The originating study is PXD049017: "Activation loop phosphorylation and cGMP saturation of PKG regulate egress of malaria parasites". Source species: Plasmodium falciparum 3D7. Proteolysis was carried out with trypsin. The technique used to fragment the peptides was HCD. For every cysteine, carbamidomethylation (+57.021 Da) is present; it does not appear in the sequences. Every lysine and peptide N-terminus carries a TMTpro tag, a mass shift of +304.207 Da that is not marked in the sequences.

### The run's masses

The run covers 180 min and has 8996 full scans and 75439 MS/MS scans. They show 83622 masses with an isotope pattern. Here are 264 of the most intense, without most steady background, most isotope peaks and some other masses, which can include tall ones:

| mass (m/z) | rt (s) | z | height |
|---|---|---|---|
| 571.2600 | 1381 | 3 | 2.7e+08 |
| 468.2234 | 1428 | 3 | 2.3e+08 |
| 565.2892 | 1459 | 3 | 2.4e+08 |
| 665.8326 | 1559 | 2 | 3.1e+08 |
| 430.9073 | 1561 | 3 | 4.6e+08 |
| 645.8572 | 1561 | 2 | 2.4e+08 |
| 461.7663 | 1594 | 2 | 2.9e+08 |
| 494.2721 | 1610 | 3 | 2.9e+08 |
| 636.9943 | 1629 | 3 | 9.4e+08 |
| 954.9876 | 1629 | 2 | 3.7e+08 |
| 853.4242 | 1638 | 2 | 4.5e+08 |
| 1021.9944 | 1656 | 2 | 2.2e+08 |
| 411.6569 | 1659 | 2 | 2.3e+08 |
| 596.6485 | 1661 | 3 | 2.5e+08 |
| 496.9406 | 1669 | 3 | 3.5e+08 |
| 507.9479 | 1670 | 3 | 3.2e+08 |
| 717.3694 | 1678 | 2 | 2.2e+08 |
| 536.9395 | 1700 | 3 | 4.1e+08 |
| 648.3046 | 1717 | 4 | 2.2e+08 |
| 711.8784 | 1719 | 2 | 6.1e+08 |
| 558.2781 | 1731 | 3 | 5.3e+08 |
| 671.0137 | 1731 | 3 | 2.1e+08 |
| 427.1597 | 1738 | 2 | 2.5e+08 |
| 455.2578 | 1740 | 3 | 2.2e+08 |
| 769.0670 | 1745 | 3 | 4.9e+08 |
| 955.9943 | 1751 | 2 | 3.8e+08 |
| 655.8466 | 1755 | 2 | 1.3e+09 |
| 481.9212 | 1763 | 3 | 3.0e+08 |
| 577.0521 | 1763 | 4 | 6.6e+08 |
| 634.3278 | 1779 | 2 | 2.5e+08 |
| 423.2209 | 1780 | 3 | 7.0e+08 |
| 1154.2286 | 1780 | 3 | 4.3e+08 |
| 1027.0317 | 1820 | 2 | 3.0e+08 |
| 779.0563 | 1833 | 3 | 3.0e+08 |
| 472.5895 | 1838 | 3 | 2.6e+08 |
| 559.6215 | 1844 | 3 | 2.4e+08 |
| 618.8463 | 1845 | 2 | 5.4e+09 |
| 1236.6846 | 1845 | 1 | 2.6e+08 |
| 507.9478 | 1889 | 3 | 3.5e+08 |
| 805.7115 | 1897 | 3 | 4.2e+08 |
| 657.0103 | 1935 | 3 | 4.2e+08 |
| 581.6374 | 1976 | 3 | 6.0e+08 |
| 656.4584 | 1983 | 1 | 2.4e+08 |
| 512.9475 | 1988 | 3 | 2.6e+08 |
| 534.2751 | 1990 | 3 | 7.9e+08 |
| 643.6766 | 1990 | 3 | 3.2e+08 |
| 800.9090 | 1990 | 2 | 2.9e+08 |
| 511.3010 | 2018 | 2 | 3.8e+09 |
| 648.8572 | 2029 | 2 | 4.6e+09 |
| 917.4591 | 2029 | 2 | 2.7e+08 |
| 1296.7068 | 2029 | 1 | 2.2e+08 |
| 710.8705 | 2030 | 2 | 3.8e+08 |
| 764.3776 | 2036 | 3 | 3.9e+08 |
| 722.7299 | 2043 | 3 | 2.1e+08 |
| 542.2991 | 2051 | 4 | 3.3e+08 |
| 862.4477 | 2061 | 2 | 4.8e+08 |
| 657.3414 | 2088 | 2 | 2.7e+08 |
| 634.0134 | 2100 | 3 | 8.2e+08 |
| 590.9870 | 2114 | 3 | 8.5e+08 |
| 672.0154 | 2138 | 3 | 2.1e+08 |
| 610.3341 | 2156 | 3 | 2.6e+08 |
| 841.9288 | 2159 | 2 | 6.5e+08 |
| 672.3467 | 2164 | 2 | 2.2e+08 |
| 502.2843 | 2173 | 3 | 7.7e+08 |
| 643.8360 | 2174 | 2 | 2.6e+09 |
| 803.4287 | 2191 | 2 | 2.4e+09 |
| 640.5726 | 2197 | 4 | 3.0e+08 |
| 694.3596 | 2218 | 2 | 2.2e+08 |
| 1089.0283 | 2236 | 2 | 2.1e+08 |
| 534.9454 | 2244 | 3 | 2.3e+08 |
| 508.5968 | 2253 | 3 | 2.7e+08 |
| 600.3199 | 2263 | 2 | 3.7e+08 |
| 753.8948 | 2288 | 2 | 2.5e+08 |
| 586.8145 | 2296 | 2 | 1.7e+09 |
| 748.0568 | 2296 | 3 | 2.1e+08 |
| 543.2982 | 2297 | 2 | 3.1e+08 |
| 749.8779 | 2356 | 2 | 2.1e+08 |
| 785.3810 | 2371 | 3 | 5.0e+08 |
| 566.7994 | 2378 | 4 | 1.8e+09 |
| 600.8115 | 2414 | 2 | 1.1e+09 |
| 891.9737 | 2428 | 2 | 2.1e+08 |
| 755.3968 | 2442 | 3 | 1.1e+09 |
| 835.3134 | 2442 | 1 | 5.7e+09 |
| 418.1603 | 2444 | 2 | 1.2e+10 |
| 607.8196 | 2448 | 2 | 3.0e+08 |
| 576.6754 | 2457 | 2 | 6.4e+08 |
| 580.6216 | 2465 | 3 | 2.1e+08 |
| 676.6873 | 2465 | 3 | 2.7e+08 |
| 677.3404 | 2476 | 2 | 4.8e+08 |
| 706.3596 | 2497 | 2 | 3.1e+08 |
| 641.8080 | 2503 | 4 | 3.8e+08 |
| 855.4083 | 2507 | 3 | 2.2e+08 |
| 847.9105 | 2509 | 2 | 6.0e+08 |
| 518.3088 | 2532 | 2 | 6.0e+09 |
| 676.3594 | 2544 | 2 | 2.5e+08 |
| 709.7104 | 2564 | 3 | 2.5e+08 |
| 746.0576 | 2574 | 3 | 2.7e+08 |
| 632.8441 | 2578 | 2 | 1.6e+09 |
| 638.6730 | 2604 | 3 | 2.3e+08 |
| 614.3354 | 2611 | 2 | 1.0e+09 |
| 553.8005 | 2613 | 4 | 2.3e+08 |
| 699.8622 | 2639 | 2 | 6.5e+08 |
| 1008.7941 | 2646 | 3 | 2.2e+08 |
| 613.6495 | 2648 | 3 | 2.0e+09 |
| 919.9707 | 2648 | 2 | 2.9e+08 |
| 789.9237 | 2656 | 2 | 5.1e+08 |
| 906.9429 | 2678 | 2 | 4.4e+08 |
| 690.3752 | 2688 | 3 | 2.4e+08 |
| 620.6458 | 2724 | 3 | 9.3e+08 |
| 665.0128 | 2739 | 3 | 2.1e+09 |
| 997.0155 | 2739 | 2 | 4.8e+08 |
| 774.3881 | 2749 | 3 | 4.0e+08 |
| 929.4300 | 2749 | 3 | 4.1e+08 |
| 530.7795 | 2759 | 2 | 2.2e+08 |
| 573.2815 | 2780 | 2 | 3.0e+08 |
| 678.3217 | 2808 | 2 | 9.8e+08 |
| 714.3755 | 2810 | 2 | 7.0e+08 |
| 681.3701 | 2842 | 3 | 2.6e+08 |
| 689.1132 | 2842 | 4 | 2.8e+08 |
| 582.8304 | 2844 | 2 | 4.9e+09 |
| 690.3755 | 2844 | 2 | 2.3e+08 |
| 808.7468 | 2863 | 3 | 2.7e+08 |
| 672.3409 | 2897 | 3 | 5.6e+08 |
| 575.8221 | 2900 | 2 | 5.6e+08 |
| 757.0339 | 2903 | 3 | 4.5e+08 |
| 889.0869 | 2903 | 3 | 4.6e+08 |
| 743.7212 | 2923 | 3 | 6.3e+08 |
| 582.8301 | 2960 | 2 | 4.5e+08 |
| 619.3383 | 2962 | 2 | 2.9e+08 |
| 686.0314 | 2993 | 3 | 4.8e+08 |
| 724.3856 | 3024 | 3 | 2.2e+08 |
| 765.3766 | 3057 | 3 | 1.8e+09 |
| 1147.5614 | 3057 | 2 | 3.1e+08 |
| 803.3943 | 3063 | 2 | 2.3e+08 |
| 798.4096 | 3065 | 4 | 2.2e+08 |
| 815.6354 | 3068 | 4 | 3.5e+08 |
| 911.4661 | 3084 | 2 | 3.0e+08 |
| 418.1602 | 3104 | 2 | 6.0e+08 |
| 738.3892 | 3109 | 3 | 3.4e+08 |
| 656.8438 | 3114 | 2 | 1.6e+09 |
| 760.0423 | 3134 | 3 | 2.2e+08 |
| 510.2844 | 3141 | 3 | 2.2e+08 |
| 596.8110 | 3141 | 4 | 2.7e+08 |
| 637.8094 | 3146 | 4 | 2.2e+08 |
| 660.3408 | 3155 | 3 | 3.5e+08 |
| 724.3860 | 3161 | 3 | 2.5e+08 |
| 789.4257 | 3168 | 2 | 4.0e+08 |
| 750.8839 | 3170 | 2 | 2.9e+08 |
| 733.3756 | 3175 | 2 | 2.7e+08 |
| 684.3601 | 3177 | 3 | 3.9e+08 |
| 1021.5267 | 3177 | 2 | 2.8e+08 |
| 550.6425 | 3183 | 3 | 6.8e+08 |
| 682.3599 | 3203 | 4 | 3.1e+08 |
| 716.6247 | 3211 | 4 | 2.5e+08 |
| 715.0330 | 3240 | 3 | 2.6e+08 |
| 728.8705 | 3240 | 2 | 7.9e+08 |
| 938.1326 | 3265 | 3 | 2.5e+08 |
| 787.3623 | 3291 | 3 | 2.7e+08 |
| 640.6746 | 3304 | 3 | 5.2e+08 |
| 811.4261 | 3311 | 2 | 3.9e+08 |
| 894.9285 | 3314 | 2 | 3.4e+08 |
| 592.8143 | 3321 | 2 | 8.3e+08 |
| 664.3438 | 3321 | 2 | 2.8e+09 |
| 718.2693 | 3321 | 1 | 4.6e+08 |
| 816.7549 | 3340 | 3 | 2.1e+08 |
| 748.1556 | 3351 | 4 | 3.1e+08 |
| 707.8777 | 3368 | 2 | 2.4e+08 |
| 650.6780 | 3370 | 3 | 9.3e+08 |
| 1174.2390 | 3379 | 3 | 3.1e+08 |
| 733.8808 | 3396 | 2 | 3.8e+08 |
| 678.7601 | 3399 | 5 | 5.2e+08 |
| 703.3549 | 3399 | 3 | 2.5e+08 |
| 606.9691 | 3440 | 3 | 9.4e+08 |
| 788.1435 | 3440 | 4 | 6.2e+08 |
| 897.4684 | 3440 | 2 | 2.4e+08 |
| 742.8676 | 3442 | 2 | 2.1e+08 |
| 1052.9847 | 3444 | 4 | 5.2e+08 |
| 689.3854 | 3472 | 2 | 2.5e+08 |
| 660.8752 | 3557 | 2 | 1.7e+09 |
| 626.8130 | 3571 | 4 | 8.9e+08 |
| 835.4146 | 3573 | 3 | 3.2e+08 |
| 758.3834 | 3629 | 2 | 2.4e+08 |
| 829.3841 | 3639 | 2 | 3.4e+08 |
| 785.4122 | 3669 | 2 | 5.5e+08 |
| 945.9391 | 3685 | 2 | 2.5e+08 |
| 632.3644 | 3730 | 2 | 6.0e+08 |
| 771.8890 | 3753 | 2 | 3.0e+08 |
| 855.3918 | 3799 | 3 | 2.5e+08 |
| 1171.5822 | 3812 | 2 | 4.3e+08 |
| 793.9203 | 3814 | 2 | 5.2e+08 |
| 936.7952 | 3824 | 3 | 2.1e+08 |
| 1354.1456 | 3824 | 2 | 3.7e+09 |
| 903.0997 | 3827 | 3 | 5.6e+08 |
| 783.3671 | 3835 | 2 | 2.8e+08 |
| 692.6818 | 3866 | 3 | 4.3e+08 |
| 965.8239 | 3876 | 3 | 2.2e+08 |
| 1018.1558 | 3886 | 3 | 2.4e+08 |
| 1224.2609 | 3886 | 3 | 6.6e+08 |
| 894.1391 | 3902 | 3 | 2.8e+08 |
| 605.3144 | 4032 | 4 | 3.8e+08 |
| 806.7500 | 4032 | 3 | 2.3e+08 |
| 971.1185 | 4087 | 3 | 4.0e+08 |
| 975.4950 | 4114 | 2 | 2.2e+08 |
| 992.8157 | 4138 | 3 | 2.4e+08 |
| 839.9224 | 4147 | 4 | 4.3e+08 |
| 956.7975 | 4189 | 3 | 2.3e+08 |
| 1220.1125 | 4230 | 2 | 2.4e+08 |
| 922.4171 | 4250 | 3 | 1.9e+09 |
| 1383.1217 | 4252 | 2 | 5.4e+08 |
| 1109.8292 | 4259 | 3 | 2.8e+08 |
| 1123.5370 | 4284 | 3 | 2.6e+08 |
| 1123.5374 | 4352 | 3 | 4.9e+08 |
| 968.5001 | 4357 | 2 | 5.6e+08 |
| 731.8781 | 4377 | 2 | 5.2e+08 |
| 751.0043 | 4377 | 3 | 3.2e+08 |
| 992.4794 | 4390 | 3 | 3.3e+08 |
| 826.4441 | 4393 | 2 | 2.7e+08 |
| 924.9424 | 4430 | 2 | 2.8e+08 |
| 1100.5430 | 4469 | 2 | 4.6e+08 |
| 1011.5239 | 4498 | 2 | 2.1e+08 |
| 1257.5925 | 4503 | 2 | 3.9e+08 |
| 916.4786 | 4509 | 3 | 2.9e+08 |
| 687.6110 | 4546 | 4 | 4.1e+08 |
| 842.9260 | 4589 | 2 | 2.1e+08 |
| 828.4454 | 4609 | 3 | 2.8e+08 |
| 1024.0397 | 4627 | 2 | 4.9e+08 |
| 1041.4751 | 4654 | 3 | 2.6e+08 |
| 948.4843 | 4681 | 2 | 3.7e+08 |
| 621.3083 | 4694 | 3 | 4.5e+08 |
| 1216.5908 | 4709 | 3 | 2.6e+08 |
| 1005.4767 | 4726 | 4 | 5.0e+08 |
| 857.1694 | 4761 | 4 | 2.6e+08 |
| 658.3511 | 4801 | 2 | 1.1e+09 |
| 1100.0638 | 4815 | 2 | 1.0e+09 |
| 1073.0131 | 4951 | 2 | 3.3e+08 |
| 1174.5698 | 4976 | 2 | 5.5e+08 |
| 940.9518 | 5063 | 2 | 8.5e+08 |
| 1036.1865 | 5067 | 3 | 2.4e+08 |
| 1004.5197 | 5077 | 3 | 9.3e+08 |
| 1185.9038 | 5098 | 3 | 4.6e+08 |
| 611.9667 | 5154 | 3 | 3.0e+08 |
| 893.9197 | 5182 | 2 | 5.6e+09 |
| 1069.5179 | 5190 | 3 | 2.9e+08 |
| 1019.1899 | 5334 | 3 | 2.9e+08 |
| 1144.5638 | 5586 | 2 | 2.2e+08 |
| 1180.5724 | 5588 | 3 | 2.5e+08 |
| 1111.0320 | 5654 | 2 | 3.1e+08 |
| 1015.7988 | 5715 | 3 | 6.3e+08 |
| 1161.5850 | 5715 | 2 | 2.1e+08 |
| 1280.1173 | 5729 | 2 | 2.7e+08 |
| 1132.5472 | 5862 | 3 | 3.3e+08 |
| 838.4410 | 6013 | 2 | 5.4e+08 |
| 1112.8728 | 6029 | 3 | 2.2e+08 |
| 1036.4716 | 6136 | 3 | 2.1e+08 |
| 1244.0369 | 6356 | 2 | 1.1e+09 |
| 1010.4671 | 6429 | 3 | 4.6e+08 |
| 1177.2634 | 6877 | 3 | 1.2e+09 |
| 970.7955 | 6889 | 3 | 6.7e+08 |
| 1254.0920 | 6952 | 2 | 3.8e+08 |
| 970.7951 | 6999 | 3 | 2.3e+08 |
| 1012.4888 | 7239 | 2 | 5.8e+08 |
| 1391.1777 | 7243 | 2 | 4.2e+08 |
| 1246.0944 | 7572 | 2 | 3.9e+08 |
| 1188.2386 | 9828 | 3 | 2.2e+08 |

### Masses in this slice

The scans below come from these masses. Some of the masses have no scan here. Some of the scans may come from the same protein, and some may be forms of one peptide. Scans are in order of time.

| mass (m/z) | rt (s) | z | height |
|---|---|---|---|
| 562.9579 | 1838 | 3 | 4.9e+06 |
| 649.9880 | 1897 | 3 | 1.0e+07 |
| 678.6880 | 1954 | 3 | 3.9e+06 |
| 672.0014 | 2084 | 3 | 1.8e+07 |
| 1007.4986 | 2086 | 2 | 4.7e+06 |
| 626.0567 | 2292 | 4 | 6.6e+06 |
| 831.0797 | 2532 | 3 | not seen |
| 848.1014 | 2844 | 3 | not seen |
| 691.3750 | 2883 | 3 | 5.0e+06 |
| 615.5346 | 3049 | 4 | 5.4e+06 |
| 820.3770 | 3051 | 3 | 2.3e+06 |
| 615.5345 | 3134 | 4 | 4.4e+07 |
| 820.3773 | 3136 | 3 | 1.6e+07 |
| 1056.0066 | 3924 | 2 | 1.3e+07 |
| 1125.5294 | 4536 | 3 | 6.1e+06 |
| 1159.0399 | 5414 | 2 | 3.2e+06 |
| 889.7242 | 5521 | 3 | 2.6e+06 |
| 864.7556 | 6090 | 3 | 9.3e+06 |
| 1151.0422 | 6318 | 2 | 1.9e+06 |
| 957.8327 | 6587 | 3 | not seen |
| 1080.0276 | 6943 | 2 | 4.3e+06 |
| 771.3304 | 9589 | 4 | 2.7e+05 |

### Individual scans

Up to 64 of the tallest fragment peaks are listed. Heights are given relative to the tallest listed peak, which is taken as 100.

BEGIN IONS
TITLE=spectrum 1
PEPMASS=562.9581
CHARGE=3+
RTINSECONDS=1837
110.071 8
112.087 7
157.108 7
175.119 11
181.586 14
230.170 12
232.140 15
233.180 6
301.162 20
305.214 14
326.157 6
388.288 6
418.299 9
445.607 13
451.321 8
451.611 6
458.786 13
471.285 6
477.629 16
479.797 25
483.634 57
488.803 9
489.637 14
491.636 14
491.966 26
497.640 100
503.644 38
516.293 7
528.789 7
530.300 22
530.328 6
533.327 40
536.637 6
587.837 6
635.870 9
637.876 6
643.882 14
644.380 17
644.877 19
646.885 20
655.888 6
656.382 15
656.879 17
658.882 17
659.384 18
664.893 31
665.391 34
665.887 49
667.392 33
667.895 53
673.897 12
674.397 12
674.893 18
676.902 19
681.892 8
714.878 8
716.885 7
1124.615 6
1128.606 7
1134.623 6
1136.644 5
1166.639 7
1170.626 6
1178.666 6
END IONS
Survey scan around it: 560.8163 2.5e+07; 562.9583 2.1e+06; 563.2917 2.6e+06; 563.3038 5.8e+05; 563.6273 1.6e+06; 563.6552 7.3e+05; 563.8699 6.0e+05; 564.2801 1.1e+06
Interpreted peaks: y1 +R (175.12), y2 +G (232.14), b1 +I (418.30), b2 +D (533.33), b5(2+) +S(+79.97)KR (644.88), y1-18 (157.11), y3-98 (301.16), y6-98(2+) (528.79), b5-18(2+) (635.87), prec-98(3+) (530.30), Imm-R-17 (112.09), whole tag (305.21)
Matches:
#1 IDS(+79.97)KRS(+79.97)GR, 70%
From: FHA domain-containing protein, putative (PF3D7_1133700, Q8II28), if the peptide is right

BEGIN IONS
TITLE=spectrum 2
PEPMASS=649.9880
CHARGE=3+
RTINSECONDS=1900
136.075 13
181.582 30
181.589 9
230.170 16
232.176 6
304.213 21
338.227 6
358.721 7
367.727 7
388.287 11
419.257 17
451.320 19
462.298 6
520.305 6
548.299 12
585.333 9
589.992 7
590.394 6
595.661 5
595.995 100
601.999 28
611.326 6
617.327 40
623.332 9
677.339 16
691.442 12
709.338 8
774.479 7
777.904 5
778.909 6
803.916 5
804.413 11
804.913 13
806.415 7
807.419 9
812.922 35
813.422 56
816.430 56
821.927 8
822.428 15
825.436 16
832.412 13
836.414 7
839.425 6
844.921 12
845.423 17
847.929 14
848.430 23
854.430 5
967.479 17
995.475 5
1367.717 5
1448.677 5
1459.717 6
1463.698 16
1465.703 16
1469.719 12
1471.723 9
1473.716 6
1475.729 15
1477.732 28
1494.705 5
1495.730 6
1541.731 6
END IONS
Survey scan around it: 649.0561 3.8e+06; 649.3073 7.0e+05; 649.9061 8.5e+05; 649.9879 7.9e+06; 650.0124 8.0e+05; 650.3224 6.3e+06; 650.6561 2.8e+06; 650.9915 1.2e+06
Interpreted peaks: y1 +K (451.32), y2(2+) +R (304.21), b1 +N (419.26), b2 +E (548.30), y2-17 (590.39), y3-17 (691.44), y10-64 (1465.70), b6-98 (832.41), b7-98 (995.48), a2 (520.31), prec-98(3+) (617.33), Imm-Y (136.08)
Matches:
#1 NESAS(+79.97)GYM(+15.99)TRK, 70%
#2 NES(+79.97)ASGYM(+15.99)TRK, 25%
Same sequence; the site is what is uncertain.
From: Gamma-tubulin complex component, putative (PF3D7_1443600, Q8IL35)

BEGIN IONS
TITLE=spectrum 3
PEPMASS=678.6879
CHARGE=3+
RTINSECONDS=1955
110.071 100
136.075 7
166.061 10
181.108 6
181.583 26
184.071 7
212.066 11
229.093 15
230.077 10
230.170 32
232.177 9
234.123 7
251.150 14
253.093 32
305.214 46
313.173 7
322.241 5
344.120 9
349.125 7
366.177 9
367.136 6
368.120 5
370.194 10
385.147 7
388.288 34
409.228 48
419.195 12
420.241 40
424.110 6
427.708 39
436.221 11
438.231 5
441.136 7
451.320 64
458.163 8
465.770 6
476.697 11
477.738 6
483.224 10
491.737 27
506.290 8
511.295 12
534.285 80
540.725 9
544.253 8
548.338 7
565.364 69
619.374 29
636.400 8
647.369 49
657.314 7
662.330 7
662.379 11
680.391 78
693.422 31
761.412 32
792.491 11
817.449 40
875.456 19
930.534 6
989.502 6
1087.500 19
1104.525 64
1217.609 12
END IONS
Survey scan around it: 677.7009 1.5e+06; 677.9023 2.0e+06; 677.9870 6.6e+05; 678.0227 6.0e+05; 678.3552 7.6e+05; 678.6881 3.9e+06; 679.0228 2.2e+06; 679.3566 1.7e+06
Interpreted peaks: y1 +K (451.32), y2 +N (565.36), y3 +D (680.39), y4 +H (817.45), y4(2+) (409.23), y5 +I (930.53), y5(2+) (465.77), b1 +D (420.24), b2 +N (534.29), b3 +I (647.37), b4 +N (761.41), b5 +N (875.46), b6 +N (989.50), b7 +D (1104.53), b8 +I (1217.61), y2-17 (548.34), y3-18 (662.38), b7-17 (1087.50), a2 (506.29), a3 (619.37), internal-NN (229.09), internal-ND (230.08), internal-IH (251.15), internal-HD (253.09), internal-NND (344.12), internal-DIH (366.18), internal-HDN (367.14), internal-NNND (458.16), Imm-H (110.07), whole tag (305.21)
Matches:
#1 DNINNNDIHDNK, 99%
From: U1 small nuclear ribonucleoprotein C (PF08_0084, Q8IAW3)

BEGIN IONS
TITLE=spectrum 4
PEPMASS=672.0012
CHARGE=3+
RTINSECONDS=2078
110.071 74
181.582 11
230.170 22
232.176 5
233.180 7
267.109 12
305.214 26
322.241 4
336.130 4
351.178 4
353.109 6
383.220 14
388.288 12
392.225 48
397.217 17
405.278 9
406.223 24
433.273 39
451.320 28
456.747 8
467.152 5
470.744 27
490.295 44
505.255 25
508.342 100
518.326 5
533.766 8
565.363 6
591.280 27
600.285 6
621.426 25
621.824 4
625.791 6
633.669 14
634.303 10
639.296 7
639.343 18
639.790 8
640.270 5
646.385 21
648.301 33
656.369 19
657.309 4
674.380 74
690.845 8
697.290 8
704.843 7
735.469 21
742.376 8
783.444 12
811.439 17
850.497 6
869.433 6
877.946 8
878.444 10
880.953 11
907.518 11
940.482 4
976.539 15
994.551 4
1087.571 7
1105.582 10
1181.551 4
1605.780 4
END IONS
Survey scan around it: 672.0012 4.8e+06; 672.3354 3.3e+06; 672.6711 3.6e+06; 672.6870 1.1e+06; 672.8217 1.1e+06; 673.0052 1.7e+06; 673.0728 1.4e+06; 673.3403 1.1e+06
Interpreted peaks: y1 +K (451.32), y2 +G (508.34), y3 +L (621.43), y4 +N (735.47), y5 +D (850.50), y6 +G (907.52), b1 +Q (433.27), b2 +G (490.30), b4 +PS (674.38), b5 +H (811.44), b5(2+) (406.22), b6 +E (940.48), b6(2+) (470.74), b9(2+) +S(+79.97)GD (640.27), b10(2+) +N (697.29), y7-98 (976.54), y8-98 (1105.58), y9-98(2+) (621.82), y12-98(2+) (742.38), b4-18 (656.37), b5-18(2+) (397.22), b7-98(2+) (505.26), b8-98(2+) (533.77), b9-98 (1181.55), b9-98(2+) (591.28), b10-98(2+) (648.30), b11-98(2+) (704.84), a1 (405.28), a4 (646.39), a5 (783.44), prec-98(3+) (639.34), internal-HE (267.11), Imm-H (110.07), whole tag (305.21)
Matches:
#1 QGPSHES(+79.97)GDNLGK, 99%
From: Uncharacterized protein (PF3D7_0313000, O77363)

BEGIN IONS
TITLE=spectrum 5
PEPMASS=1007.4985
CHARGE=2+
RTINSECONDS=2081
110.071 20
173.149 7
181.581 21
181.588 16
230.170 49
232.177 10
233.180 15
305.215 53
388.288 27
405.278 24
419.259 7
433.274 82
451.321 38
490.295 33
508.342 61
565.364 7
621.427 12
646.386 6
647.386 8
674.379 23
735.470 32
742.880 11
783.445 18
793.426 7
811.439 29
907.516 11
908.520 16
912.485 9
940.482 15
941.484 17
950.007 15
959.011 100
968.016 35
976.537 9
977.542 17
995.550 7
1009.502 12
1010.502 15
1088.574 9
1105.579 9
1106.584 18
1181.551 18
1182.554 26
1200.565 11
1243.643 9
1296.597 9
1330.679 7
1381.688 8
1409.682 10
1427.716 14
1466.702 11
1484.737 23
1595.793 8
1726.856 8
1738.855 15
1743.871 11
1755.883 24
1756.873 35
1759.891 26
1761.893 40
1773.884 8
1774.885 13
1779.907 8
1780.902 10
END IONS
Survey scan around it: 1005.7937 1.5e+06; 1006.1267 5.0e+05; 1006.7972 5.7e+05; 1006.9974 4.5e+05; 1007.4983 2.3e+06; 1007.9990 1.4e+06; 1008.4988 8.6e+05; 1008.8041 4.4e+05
The same neutral mass as scan 4, in a different charge state and at about the same time. Recurring here: that scan's b4, b5, b6, y1, y2, y3, y4 and y6.
Interpreted peaks: y1 +K (451.32), y2 +G (508.34), y3 +L (621.43), y4 +N (735.47), y6 +GD (907.52), b1 +Q (433.27), b2 +G (490.30), b4 +PS (674.38), b5 +H (811.44), b6 +E (940.48), y7-98 (976.54), y8-98 (1105.58), b5-18 (793.43), b7-98 (1009.50), b9-98 (1181.55), a1 (405.28), a4 (646.39), a5 (783.45), a6 (912.49), Imm-H (110.07), whole tag (305.22), b6+i (941.48), b7-98+i (1010.50), b9-98+i (1182.55)
Matches:
#1 QGPSHES(+79.97)GDNLGK, 99%
From: Uncharacterized protein (PF3D7_0313000, O77363)

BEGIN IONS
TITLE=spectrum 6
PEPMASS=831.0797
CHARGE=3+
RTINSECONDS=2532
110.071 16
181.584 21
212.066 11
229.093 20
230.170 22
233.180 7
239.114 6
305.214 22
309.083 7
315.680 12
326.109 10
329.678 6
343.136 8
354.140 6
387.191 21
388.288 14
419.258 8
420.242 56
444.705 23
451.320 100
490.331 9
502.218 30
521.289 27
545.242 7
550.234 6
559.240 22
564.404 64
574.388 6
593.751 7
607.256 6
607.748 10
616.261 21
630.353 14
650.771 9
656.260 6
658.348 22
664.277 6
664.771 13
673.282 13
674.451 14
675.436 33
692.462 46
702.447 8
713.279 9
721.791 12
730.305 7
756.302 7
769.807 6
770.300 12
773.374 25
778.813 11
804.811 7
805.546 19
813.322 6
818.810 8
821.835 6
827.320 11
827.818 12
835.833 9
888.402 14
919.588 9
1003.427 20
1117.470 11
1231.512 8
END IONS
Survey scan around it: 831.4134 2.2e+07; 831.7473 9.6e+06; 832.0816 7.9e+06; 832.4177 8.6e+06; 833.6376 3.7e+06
Interpreted peaks: none
Matches: unknown

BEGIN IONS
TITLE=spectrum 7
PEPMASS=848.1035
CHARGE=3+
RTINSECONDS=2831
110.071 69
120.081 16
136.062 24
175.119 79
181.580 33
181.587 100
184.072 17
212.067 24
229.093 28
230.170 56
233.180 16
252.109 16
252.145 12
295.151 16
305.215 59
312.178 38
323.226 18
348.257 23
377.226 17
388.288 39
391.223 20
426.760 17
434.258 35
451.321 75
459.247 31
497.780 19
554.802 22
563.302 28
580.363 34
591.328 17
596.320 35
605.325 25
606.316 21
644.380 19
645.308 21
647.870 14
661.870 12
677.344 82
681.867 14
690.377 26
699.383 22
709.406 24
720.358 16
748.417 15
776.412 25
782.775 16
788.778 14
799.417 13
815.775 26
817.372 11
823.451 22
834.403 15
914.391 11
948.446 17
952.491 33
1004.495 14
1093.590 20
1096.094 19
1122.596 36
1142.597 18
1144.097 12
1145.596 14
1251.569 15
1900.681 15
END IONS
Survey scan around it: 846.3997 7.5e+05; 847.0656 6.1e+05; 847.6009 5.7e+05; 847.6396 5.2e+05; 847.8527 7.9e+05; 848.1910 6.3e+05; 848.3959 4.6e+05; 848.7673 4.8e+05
Interpreted peaks: y1 +K (451.32), y2 +E (580.36), y3 +E (709.41), y4 +N (823.45), y5 +E (952.49), y7 +GI (1122.60), b3-98 (644.38), b4-98(2+) (391.22), b6-98(2+) (497.78), b7-98(2+) (554.80), b8-98(2+) (605.33), b8-18(2+) (645.31), b9-98(2+) (661.87), b10-98(2+) (690.38), Imm-H (110.07), whole tag (305.22)
Matches:
#1 RNS(+79.97)HVNNTIGIENEEK, 98%
From: Uncharacterized protein (PF3D7_0423000, Q8IFN6)

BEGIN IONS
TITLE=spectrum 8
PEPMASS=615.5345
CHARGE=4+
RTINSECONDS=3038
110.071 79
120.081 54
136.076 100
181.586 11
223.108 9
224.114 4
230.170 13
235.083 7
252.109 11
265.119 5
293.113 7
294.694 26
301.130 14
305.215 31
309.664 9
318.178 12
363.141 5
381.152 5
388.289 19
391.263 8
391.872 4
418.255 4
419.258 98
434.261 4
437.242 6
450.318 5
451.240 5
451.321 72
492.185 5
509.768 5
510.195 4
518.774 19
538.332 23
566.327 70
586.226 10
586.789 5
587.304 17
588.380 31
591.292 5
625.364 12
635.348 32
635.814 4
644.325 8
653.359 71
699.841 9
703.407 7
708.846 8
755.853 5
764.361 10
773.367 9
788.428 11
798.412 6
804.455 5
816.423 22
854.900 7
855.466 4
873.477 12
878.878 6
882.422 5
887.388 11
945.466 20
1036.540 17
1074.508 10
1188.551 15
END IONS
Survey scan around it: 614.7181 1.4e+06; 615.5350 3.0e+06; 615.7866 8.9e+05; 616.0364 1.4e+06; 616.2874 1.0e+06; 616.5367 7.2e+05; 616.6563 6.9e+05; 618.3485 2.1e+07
Interpreted peaks: y1 +K (451.32), y2 +H (588.38), y2(2+) (294.69), y3 +D (703.41), y4 +T (804.46), b1 +N (419.26), b2 +F (566.33), b3 +S (653.36), b4 +Y (816.42), b5 +E (945.47), b6 +E (1074.51), b7 +N (1188.55), y5-98 (873.48), y5-98(2+) (437.24), y6-98 (1036.54), y6-98(2+) (518.77), y7-98(2+) (587.30), y8-98(2+) (644.33), y9-98(2+) (708.85), y10-98(2+) (773.37), y11-98(2+) (854.90), b3-18 (635.35), b4-18 (798.41), b12-98(2+) (887.39), a1 (391.26), a2 (538.33), a3 (625.36), a4 (788.43), internal-NH-28 (224.11), internal-NH (252.11), internal-YE-28 (265.12), internal-YE (293.11), internal-HY (301.13), internal-ENH-18 (363.14), internal-ENH (381.15), internal-EENH (510.20), Imm-H (110.07), Imm-F (120.08), Imm-Y (136.08), whole tag (305.22)
Matches:
#1 NFSYEENHYS(+79.97)TDHK, 95%
From: U1 small nuclear ribonucleoprotein C (PF08_0084, Q8IAW3)

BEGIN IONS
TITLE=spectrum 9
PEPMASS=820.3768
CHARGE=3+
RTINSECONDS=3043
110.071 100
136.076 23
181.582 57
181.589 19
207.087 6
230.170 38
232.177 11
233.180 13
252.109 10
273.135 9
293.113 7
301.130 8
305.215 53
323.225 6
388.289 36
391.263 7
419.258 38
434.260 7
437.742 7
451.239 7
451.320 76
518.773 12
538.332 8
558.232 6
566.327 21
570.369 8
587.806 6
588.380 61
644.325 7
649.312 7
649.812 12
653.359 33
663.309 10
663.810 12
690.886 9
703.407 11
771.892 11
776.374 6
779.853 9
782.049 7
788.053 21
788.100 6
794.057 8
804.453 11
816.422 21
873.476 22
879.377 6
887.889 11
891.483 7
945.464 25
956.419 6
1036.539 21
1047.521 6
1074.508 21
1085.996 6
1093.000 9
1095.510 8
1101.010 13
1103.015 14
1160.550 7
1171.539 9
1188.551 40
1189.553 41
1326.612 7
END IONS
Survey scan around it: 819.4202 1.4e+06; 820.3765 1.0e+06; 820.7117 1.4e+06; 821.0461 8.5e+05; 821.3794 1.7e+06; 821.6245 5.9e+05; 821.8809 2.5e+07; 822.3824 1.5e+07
Same neutral mass as scan 8, at another charge and at about the same time. Shared peaks include that scan's b4, b5, b6, b7, y1, y2, y3 and y4.
Interpreted peaks: y1 +K (451.32), y2 +H (588.38), y3 +D (703.41), y4 +T (804.45), b1 +N (419.26), b2 +F (566.33), b3 +S (653.36), b4 +Y (816.42), b5 +E (945.46), b6 +E (1074.51), b7 +N (1188.55), b8(2+) +H (663.31), y2-18 (570.37), y5-98 (873.48), y6-98 (1036.54), y6-98(2+) (518.77), y8-98(2+) (644.33), a1 (391.26), a2 (538.33), a7 (1160.55), internal-NH (252.11), internal-HY-28 (273.14), internal-YE (293.11), internal-HY (301.13), Imm-H (110.07), Imm-Y (136.08), whole tag (305.22), b8(2+)+i (663.81), b7+i (1189.55)
Matches:
#1 NFSYEENHYS(+79.97)TDHK, 95%
#2 NFSYEENHYST(+79.97)DHK, 5%
Same sequence; the site is what is uncertain.
From: U1 small nuclear ribonucleoprotein C (PF08_0084, Q8IAW3)

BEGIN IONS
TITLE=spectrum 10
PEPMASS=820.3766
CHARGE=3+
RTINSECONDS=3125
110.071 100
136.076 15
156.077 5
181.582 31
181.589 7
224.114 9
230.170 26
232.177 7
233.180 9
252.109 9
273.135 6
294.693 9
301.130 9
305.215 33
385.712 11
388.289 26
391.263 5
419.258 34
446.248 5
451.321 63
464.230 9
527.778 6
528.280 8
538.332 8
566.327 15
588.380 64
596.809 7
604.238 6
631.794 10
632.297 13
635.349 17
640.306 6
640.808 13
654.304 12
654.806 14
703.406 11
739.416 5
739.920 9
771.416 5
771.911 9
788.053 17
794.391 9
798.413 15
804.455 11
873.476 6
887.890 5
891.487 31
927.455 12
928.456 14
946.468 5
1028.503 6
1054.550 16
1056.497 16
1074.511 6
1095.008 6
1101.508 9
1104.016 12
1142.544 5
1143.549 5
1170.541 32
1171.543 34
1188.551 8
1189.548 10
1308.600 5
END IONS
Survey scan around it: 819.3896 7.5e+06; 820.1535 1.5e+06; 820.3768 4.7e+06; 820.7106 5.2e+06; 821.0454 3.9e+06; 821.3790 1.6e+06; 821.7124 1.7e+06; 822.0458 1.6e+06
Same precursor as scan 9. A modification may sit on another residue here, which would move the fragments between the two sites. The peaks in common include scan 9's b1, b2, y1, y2, y3 and y4.
Interpreted peaks: y1 +K (451.32), y2 +H (588.38), y2(2+) (294.69), y3 +D (703.41), y4 +T (804.46), y5 +S (891.49), y5(2+) (446.25), y6 +Y (1054.55), y6(2+) (527.78), b1 +N (419.26), b2 +F (566.33), y5-18 (873.48), b3-98 (635.35), b4-98 (798.41), b5-98 (927.46), b6-98 (1056.50), b7-98 (1170.54), b8-98(2+) (654.30), a1 (391.26), a2 (538.33), internal-NH-28 (224.11), internal-NH (252.11), internal-HY-28 (273.14), internal-HY (301.13), Imm-H (110.07), Imm-Y (136.08), whole tag (305.22), y6(2+)+i (528.28), b8-98(2+)+i (654.81), b5-98+i (928.46), b7-98+i (1171.54)
Matches:
#1 NFS(+79.97)YEENHYSTDHK, 99%
From: U1 small nuclear ribonucleoprotein C (PF08_0084, Q8IAW3)

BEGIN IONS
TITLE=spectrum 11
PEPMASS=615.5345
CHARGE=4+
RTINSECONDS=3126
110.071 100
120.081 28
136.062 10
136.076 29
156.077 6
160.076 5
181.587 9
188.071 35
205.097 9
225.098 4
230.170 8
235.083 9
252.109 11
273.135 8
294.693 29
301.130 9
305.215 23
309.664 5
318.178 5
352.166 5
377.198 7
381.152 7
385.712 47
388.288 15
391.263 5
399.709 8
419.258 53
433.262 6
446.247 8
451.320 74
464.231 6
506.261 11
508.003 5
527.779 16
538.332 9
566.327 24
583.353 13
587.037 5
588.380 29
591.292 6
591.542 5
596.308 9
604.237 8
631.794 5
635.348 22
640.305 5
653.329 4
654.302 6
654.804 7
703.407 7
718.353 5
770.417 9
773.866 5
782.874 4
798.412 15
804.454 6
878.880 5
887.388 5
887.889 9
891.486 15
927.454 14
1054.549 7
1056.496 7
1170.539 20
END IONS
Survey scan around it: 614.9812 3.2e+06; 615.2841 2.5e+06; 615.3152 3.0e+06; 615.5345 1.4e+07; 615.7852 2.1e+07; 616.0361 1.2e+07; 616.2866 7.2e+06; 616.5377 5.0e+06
Same precursor as scan 8. A modification may sit on another residue here, which would move the fragments between the two sites. Shared peaks include that scan's b1, b2, y1, y2, y2(2+), y3 and y4.
Interpreted peaks: y1 +K (451.32), y2 +H (588.38), y2(2+) (294.69), y3 +D (703.41), y4 +T (804.45), y5 +S (891.49), y5(2+) (446.25), y6 +Y (1054.55), y6(2+) (527.78), y7(2+) +H (596.31), y8(2+) +N (653.33), b1 +N (419.26), b2 +F (566.33), y10-17(2+) (773.87), b3-98 (635.35), b4-98 (798.41), b5-98 (927.45), b6-98 (1056.50), b7-98 (1170.54), b8-98(2+) (654.30), b12-98(2+) (887.39), a1 (391.26), a2 (538.33), internal-NH (252.11), internal-HY-28 (273.14), internal-HY (301.13), internal-ENH (381.15), Imm-H (110.07), Imm-F (120.08), Imm-Y (136.08), whole tag (305.22), b8-98(2+)+i (654.80), b12-98(2+)+i (887.89)
Matches:
#1 NFS(+79.97)YEENHYSTDHK, 99%
From: U1 small nuclear ribonucleoprotein C (PF08_0084, Q8IAW3)

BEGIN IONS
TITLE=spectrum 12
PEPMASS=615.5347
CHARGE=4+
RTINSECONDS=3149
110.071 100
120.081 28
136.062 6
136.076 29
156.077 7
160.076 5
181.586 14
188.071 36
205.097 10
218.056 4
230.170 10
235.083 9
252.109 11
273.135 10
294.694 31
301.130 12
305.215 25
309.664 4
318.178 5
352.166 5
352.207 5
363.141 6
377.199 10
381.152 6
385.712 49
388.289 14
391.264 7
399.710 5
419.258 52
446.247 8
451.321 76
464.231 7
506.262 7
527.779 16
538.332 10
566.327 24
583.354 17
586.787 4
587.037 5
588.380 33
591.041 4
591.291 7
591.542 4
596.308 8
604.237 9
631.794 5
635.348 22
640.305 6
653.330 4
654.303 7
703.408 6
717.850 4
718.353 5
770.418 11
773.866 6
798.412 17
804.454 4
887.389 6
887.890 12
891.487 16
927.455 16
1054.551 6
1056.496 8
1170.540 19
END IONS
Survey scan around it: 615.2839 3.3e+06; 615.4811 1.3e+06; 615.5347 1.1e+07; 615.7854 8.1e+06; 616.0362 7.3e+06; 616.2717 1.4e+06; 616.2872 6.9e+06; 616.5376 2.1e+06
Same precursor as scan 8, but 2 min later. A modification may sit on another residue here, which would move the fragments between the two sites. Shared peaks include scan 8's b1, b2, y1, y2, y2(2+), y3 and y4.
Interpreted peaks: y1 +K (451.32), y2 +H (588.38), y2(2+) (294.69), y3 +D (703.41), y3(2+) (352.21), y4 +T (804.45), y5 +S (891.49), y5(2+) (446.25), y6 +Y (1054.55), y6(2+) (527.78), y7(2+) +H (596.31), y8(2+) +N (653.33), y9(2+) +E (717.85), b1 +N (419.26), b2 +F (566.33), y10-17(2+) (773.87), b3-98 (635.35), b4-98 (798.41), b5-98 (927.46), b6-98 (1056.50), b7-98 (1170.54), b8-98(2+) (654.30), b12-98(2+) (887.39), a1 (391.26), a2 (538.33), prec-98(4+) (591.04), internal-NH (252.11), internal-HY-28 (273.14), internal-HY (301.13), internal-ENH-18 (363.14), internal-ENH (381.15), Imm-H (110.07), Imm-F (120.08), Imm-Y (136.08), whole tag (305.22), prec-98(4+)+i (591.29), prec-98(4+)+2i (591.54), y9(2+)+i (718.35), b12-98(2+)+i (887.89)
Matches:
#1 NFS(+79.97)YEENHYSTDHK, 99%
From: U1 small nuclear ribonucleoprotein C (PF08_0084, Q8IAW3)

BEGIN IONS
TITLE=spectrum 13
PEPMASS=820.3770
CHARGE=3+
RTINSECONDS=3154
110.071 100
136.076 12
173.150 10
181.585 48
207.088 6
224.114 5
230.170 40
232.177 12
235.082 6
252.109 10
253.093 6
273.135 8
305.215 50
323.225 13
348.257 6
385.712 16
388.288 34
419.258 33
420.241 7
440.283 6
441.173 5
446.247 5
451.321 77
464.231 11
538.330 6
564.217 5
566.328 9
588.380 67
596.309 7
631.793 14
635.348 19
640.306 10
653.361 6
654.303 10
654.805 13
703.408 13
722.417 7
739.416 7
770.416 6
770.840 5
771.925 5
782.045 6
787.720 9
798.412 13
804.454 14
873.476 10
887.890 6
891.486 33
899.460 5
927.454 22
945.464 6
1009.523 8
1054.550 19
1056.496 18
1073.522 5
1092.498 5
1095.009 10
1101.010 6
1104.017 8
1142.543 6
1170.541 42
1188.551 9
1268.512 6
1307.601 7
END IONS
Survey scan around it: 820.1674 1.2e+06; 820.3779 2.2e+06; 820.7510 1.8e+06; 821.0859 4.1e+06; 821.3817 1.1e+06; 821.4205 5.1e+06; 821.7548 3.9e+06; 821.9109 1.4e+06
Same neutral mass as scan 8, at another charge, but 2 min later. A modification may sit on another residue here, which would move the fragments between the two sites. Shared peaks include scan 8's b1, b2, y1, y2, y3 and y4.
Interpreted peaks: y1 +K (451.32), y2 +H (588.38), y3 +D (703.41), y4 +T (804.45), y5 +S (891.49), y5(2+) (446.25), y6 +Y (1054.55), y7(2+) +H (596.31), b1 +N (419.26), b2 +F (566.33), b7 (1268.51), y5-18 (873.48), b3-98 (635.35), b4-98 (798.41), b5-98 (927.45), b6-98 (1056.50), b7-98 (1170.54), b8-98 (1307.60), b8-98(2+) (654.30), a2 (538.33), prec-98(3+) (787.72), internal-NH-28 (224.11), internal-NH (252.11), internal-DH (253.09), internal-STDH (441.17), Imm-H (110.07), Imm-Y (136.08), whole tag (305.22), b8-98(2+)+i (654.81)
Matches:
#1 NFS(+79.97)YEENHYSTDHK, 99%
From: U1 small nuclear ribonucleoprotein C (PF08_0084, Q8IAW3)

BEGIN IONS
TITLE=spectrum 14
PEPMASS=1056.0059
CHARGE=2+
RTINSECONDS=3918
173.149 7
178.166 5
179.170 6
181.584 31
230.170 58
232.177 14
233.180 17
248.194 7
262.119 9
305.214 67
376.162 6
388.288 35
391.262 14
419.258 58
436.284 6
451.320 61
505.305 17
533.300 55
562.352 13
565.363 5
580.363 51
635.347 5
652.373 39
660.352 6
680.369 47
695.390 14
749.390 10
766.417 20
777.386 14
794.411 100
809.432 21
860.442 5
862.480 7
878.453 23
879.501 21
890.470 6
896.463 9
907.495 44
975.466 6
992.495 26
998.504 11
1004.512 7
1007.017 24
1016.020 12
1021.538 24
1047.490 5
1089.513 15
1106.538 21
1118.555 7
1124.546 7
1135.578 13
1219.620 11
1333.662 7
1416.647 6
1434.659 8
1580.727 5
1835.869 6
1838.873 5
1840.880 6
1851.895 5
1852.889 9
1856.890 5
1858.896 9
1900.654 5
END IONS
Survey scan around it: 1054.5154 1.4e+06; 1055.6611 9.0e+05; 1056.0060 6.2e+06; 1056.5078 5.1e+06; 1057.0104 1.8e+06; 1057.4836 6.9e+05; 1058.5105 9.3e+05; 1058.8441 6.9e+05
Interpreted peaks: y1 +K (451.32), y2 +E (580.36), y3 +D (695.39), y4 +N (809.43), b1 +N (419.26), b2 +N (533.30), b3 +F (680.37), b4 +N (794.41), b5 +I (907.50), b6 +N (1021.54), b7 +N (1135.58), y2-18 (562.35), y5-98 (878.45), y6-98 (992.50), y7-98 (1106.54), y8-98 (1219.62), y9-98 (1333.66), b4-17 (777.39), b5-17 (890.47), b6-17 (1004.51), b7-17 (1118.56), a1 (391.26), a2 (505.31), a3 (652.37), a4 (766.42), a5 (879.50), prec-98(2+) (1007.02), prec-17(2+) (1047.49), internal-NF (262.12), internal-NFN (376.16), whole tag (305.21)
Matches:
#1 NNFNINNS(+79.97)NDEK, 99%
From: Gamma-tubulin complex component, putative (PF3D7_1443600, Q8IL35)

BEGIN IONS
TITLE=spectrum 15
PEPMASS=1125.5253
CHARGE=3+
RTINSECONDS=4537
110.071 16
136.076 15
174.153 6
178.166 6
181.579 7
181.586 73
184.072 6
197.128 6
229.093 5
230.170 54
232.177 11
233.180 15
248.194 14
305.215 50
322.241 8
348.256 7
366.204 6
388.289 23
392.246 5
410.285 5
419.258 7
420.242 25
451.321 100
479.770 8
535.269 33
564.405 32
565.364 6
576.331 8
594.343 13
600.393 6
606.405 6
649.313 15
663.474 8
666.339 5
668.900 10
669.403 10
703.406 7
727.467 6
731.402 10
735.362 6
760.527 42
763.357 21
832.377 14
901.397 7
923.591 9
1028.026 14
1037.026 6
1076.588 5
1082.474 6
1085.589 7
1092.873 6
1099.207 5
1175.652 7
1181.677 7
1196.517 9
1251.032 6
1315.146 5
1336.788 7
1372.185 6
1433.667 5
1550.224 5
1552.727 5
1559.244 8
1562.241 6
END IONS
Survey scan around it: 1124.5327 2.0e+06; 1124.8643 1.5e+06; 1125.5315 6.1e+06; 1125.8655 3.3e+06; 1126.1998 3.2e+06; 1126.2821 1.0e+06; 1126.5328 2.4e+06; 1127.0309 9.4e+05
Interpreted peaks: y1 +K (451.32), y2 +L (564.41), y3 +V (663.47), y4 +P (760.53), y5 +Y (923.59), y8 +REQ (1336.79), y8(2+) (668.90), b1 +D (420.24), b2 +D (535.27), b3 +N (649.31), b4 +N (763.36), b5-98 (832.38), b7-98 (1082.47), b8-98 (1196.52), a1 (392.25), a4 (735.36), prec-98(3+) (1092.87), internal-PV (197.13), internal-NN (229.09), Imm-Y (136.08), whole tag (305.22), y8(2+)+i (669.40)
Matches:
#1 DDNNS(+79.97)SYNINNSSNDREQYPVLK, 55%
#2 DDNNSS(+79.97)YNINNSSNDREQYPVLK, 30%
Same sequence; the site is what is uncertain.
From: Gamma-tubulin complex component, putative (PF3D7_1443600, Q8IL35)

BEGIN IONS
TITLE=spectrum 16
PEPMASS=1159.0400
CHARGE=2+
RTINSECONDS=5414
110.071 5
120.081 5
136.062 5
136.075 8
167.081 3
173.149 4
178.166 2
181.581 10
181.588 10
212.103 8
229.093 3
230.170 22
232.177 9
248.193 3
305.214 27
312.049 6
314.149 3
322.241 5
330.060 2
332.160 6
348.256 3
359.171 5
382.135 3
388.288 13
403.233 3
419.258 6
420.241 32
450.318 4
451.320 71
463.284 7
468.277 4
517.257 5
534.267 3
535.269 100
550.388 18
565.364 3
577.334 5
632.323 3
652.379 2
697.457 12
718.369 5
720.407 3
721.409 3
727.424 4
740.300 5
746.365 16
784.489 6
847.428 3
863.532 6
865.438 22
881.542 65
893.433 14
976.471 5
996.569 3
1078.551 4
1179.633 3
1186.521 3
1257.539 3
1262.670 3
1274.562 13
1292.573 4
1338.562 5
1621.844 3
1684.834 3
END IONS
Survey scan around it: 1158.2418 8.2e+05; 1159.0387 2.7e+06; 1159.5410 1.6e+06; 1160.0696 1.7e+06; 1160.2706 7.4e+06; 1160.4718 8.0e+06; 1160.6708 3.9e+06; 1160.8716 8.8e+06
Interpreted peaks: y1 +K (451.32), y2 +V (550.39), y3 +F (697.46), y4 +S (784.49), y5 +P (881.54), y6 +D (996.57), b1 +D (420.24), b2 +D (535.27), b3 +P (632.32), b4 +N (746.37), b5 +F (893.43), y5-18 (863.53), y8-98 (1179.63), y12-98 (1684.83), b2-18 (517.26), b6-64 (976.47), b9-98 (1338.56), a4 (718.37), a5 (865.44), internal-PN (212.10), internal-PSF-18 (314.15), internal-PSF (332.16), internal-PNF (359.17), Imm-F (120.08), whole tag (305.21)
Matches:
#1 DDPNFM(+15.99)S(+79.97)NDPSFVK, 99%
From: Gamma-tubulin complex component, putative (PF3D7_1443600, Q8IL35)

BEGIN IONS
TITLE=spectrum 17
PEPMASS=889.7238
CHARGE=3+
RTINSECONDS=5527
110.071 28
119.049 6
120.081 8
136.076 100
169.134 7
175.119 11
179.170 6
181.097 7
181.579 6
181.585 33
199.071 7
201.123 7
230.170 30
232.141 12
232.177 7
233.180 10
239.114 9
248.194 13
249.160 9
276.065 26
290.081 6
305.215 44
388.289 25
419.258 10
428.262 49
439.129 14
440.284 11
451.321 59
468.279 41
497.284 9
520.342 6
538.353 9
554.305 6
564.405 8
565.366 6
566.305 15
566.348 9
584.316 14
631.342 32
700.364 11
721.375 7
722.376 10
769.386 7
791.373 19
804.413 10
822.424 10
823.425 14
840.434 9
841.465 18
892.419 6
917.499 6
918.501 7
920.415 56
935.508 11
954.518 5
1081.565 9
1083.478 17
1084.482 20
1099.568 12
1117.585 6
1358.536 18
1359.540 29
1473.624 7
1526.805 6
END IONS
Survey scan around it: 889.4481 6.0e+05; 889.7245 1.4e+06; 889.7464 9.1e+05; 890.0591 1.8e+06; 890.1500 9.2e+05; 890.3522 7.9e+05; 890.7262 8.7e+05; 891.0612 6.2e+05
Interpreted peaks: y1 +R (175.12), y2 +G (232.14), y4 +PV (428.26), b1 +Y (468.28), b2 +Y (631.34), b3 +C (791.37), b4 +E (920.42), b5 +Y (1083.48), b7 +CD (1358.54), y5-98 (497.28), y6-98 (584.32), y7-98 (721.38), y8-98 (822.42), y9-98 (935.51), a1 (440.28), a4 (892.42), internal-TH (239.11), internal-CD (276.07), internal-CE (290.08), internal-YCD (439.13), Imm-H (110.07), Imm-Y (136.08), whole tag (305.22), b5+i (1084.48), b7+i (1359.54)
Matches:
#1 YYCEYCDIYLTHSS(+79.97)PVGR, 95%
From: U1 small nuclear ribonucleoprotein C (PF08_0084, Q8IAW3)

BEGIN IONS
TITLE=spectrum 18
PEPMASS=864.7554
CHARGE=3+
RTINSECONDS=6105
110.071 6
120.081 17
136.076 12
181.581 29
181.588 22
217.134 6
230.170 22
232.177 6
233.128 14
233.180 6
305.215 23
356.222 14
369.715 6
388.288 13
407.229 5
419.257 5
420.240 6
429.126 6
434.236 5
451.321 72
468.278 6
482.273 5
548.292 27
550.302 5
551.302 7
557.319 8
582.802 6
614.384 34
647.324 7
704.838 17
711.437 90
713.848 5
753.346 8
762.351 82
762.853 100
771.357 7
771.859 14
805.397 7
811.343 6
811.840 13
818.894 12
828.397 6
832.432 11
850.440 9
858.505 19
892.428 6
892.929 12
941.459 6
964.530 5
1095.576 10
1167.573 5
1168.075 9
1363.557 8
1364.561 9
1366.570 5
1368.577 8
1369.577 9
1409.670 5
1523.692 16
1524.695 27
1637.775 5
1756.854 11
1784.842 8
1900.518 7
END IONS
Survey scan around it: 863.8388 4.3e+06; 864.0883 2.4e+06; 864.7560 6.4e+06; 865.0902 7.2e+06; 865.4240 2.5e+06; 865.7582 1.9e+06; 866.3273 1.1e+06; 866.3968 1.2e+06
Interpreted peaks: y1 +K (451.32), y2 +Y (614.38), y3 +P (711.44), y3(2+) (356.22), y4 +F (858.51), b1 +Y (468.28), b3(2+) +NR (369.72), b4(2+) +E (434.24), b6 +ID (1095.58), b6(2+) (548.29), b10(2+) (811.34), y12-98 (1756.85), b4-17 (850.44), b7-98(2+) (582.80), b8-98(2+) (647.32), b9-98(2+) (704.84), b10-98 (1523.69), b10-98(2+) (762.35), b11-98(2+) (818.89), b12-98(2+) (892.43), Imm-F (120.08), Imm-Y (136.08), whole tag (305.22), b10-98(2+)+i (762.85), b12-98(2+)+i (892.93), b10-98+i (1524.70)
Matches:
#1 YNREIDS(+79.97)EDDIFPYK, 99%
From: Gamma-tubulin complex component, putative (PF3D7_1443600, Q8IL35)

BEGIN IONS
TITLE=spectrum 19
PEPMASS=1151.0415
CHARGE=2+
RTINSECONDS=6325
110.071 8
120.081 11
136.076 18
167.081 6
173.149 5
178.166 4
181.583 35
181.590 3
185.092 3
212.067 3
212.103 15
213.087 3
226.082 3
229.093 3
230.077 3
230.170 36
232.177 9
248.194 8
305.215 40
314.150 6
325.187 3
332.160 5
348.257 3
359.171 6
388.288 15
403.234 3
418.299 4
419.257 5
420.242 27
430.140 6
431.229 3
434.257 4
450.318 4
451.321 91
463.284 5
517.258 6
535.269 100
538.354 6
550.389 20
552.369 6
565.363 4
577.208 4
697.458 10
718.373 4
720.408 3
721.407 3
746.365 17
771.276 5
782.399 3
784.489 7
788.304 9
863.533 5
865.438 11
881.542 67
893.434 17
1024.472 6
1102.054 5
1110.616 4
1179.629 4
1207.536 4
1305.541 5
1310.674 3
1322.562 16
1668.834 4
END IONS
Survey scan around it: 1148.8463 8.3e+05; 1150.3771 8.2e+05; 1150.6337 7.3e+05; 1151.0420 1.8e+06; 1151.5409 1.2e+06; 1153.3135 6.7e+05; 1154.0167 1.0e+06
Compared with scan 16, this peptide measures about 16.00 Da lighter. The peaks in common include that scan's b2, b4, b5, y1, y2, y3, y4 and y5.
Interpreted peaks: y1 +K (451.32), y2 +V (550.39), y3 +F (697.46), y4 +S (784.49), y5 +P (881.54), y7 +ND (1110.62), b1 +D (420.24), b2 +D (535.27), b4 +PN (746.37), b5 +F (893.43), b6 +M (1024.47), y5-18 (863.53), y8-98 (1179.63), y9-98 (1310.67), y12-98 (1668.83), b2-18 (517.26), b8-98 (1207.54), b9-98 (1322.56), a4 (718.37), a5 (865.44), prec-98(2+) (1102.05), internal-PS-18 (167.08), internal-PS (185.09), internal-PN (212.10), internal-DP (213.09), internal-ND (230.08), internal-PSF-18 (314.15), internal-PSF (332.16), internal-PNF (359.17), internal-PSFV (431.23), Imm-F (120.08), whole tag (305.22)
Matches:
#1 DDPNFMS(+79.97)NDPSFVK, 99%
From: Gamma-tubulin complex component, putative (PF3D7_1443600, Q8IL35)

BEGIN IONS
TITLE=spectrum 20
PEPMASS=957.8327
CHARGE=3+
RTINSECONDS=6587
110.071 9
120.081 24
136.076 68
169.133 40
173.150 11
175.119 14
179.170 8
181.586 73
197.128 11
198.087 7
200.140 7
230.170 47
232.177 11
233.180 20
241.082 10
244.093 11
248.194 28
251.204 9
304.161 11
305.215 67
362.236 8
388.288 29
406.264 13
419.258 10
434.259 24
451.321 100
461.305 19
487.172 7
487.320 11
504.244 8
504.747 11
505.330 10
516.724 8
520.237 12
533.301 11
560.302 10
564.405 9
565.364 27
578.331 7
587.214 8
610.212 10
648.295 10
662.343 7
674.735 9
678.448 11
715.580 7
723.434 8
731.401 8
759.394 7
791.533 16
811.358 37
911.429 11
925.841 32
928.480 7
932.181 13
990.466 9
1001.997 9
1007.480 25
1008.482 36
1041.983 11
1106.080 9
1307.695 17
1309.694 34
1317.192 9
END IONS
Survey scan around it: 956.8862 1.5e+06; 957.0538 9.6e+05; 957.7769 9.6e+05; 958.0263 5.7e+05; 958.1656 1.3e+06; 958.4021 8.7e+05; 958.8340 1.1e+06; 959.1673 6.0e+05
Interpreted peaks: y1 +K (451.32), y2 +I (564.41), y3 +N (678.45), y4 +L (791.53), b1 +E (434.26), b10(2+) (990.47), a1 (406.26), Imm-Y (136.08), whole tag (305.22)
Matches:
#1 EKTVY(+79.97)PY(+79.97)NDTTLNIK, 30%
#2 EKTVY(+79.97)PYNDT(+79.97)TLNIK, 20%
#3 EKTVY(+79.97)PYNDTT(+79.97)LNIK, 15%
Same sequence; the site is what is uncertain.
From: Gamma-tubulin complex component, putative (PF3D7_1453400, Q8IKU4), if the peptide is right

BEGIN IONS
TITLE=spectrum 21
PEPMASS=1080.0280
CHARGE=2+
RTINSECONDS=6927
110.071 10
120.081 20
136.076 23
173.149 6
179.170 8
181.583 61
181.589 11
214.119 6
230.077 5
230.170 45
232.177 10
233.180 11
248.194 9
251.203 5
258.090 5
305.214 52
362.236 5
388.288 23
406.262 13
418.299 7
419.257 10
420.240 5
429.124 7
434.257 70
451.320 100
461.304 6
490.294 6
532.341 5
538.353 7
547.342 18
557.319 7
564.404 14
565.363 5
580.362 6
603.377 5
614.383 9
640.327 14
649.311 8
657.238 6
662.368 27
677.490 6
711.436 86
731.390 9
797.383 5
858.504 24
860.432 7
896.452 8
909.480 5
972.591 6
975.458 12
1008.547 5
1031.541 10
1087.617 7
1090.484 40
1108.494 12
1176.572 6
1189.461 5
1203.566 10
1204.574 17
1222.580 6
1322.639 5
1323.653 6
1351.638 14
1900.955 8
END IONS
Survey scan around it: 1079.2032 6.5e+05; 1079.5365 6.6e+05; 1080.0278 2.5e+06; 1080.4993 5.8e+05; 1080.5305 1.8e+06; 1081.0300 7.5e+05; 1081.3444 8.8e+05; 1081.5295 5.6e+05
Compared with scan 18, the neutral mass is about 433.20 Da lighter. The peaks in common include that scan's y1, y2, y3 and y4. Moved by the same mass: scan 18's b6 to 662.37 (b3 here).
Interpreted peaks: y1 +K (451.32), y2 +Y (614.38), y3 +P (711.44), y4 +F (858.50), b1 +E (434.26), b2 +I (547.34), b3 +D (662.37), b4-98 (731.39), b5-98 (860.43), b6-98 (975.46), b7-98 (1090.48), b8-98 (1203.57), a1 (406.26), Imm-F (120.08), Imm-Y (136.08), whole tag (305.21)
Matches:
#1 EIDS(+79.97)EDDIFPYK, 99%
From: Gamma-tubulin complex component, putative (PF3D7_1443600, Q8IL35)

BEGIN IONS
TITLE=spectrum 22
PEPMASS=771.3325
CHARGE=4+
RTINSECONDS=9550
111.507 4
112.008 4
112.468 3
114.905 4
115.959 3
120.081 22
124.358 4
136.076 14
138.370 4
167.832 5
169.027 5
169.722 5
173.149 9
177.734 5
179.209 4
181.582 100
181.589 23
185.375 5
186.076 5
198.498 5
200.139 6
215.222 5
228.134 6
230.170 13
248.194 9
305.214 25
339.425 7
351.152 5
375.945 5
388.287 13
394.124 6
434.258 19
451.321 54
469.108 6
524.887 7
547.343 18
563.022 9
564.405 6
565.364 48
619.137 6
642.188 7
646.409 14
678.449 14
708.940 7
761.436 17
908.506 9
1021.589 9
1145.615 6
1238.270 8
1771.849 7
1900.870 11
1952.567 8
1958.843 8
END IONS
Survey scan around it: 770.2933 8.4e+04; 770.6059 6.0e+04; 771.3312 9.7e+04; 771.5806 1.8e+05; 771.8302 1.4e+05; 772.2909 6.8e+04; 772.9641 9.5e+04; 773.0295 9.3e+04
Interpreted peaks: none
Matches: no reliable match

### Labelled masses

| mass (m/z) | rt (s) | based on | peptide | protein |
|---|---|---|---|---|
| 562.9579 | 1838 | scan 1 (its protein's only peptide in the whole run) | IDS(+79.97)KRS(+79.97)GR (uncertain) | FHA domain-containing protein, putative (Q8II28), if the peptide is right (rests on one peptide) |
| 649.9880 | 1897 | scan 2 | NESAS(+79.97)GYM(+15.99)TRK (site uncertain) | Gamma-tubulin complex component, putative (Q8IL35) |
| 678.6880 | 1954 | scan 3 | DNINNNDIHDNK | PF08_0084 |
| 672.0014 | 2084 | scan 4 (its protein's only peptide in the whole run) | QGPSHES(+79.97)GDNLGK | Uncharacterized protein (O77363) (rests on one peptide) |
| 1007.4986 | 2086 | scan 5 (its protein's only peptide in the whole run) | QGPSHES(+79.97)GDNLGK | Uncharacterized protein (O77363) (rests on one peptide) |
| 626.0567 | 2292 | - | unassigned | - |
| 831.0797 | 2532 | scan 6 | unassigned | - |
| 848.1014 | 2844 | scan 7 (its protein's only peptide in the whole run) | RNS(+79.97)HVNNTIGIENEEK | Uncharacterized protein (Q8IFN6) (rests on one peptide) |
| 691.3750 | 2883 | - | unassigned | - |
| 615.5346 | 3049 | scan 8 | NFSYEENHYS(+79.97)TDHK | PF08_0084 |
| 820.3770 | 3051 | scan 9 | NFSYEENHYS(+79.97)TDHK (site uncertain) | PF08_0084 |
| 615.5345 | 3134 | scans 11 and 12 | NFS(+79.97)YEENHYSTDHK | PF08_0084 |
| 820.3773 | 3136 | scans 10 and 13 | NFS(+79.97)YEENHYSTDHK | PF08_0084 |
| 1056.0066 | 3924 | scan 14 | NNFNINNS(+79.97)NDEK | Gamma-tubulin complex component, putative (Q8IL35) |
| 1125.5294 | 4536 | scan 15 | DDNNS(+79.97)SYNINNSSNDREQYPVLK (site uncertain) | Gamma-tubulin complex component, putative (Q8IL35) |
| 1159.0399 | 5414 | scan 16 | DDPNFM(+15.99)S(+79.97)NDPSFVK | Gamma-tubulin complex component, putative (Q8IL35) |
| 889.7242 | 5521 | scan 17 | YYCEYCDIYLTHSS(+79.97)PVGR | PF08_0084 |
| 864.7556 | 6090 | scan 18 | YNREIDS(+79.97)EDDIFPYK | Gamma-tubulin complex component, putative (Q8IL35) |
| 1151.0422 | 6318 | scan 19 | DDPNFMS(+79.97)NDPSFVK | Gamma-tubulin complex component, putative (Q8IL35) |
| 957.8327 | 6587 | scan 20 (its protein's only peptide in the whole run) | EKTVY(+79.97)PY(+79.97)NDTTLNIK (only a guess) | Gamma-tubulin complex component, putative (Q8IKU4), if the peptide is right (rests on one peptide) |
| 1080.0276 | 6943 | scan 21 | EIDS(+79.97)EDDIFPYK | Gamma-tubulin complex component, putative (Q8IL35) |
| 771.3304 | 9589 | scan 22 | unassigned | - |

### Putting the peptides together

- Scans 2, 14, 15, 16, 18, 19 and 21: 6 peptides of Gamma-tubulin complex component, putative (PF3D7_1443600, Q8IL35). These scans cover residues 153-163, 447-460, 941-963, 1126-1140 and 1513-1524 of its 1898 residues.
- Scans 3, 8, 9, 10, 11, 12, 13 and 17: 3 peptides of U1 small nuclear ribonucleoprotein C (PF08_0084, Q8IAW3). These scans cover residues 4-21, 173-184 and 203-216 of its 235 residues.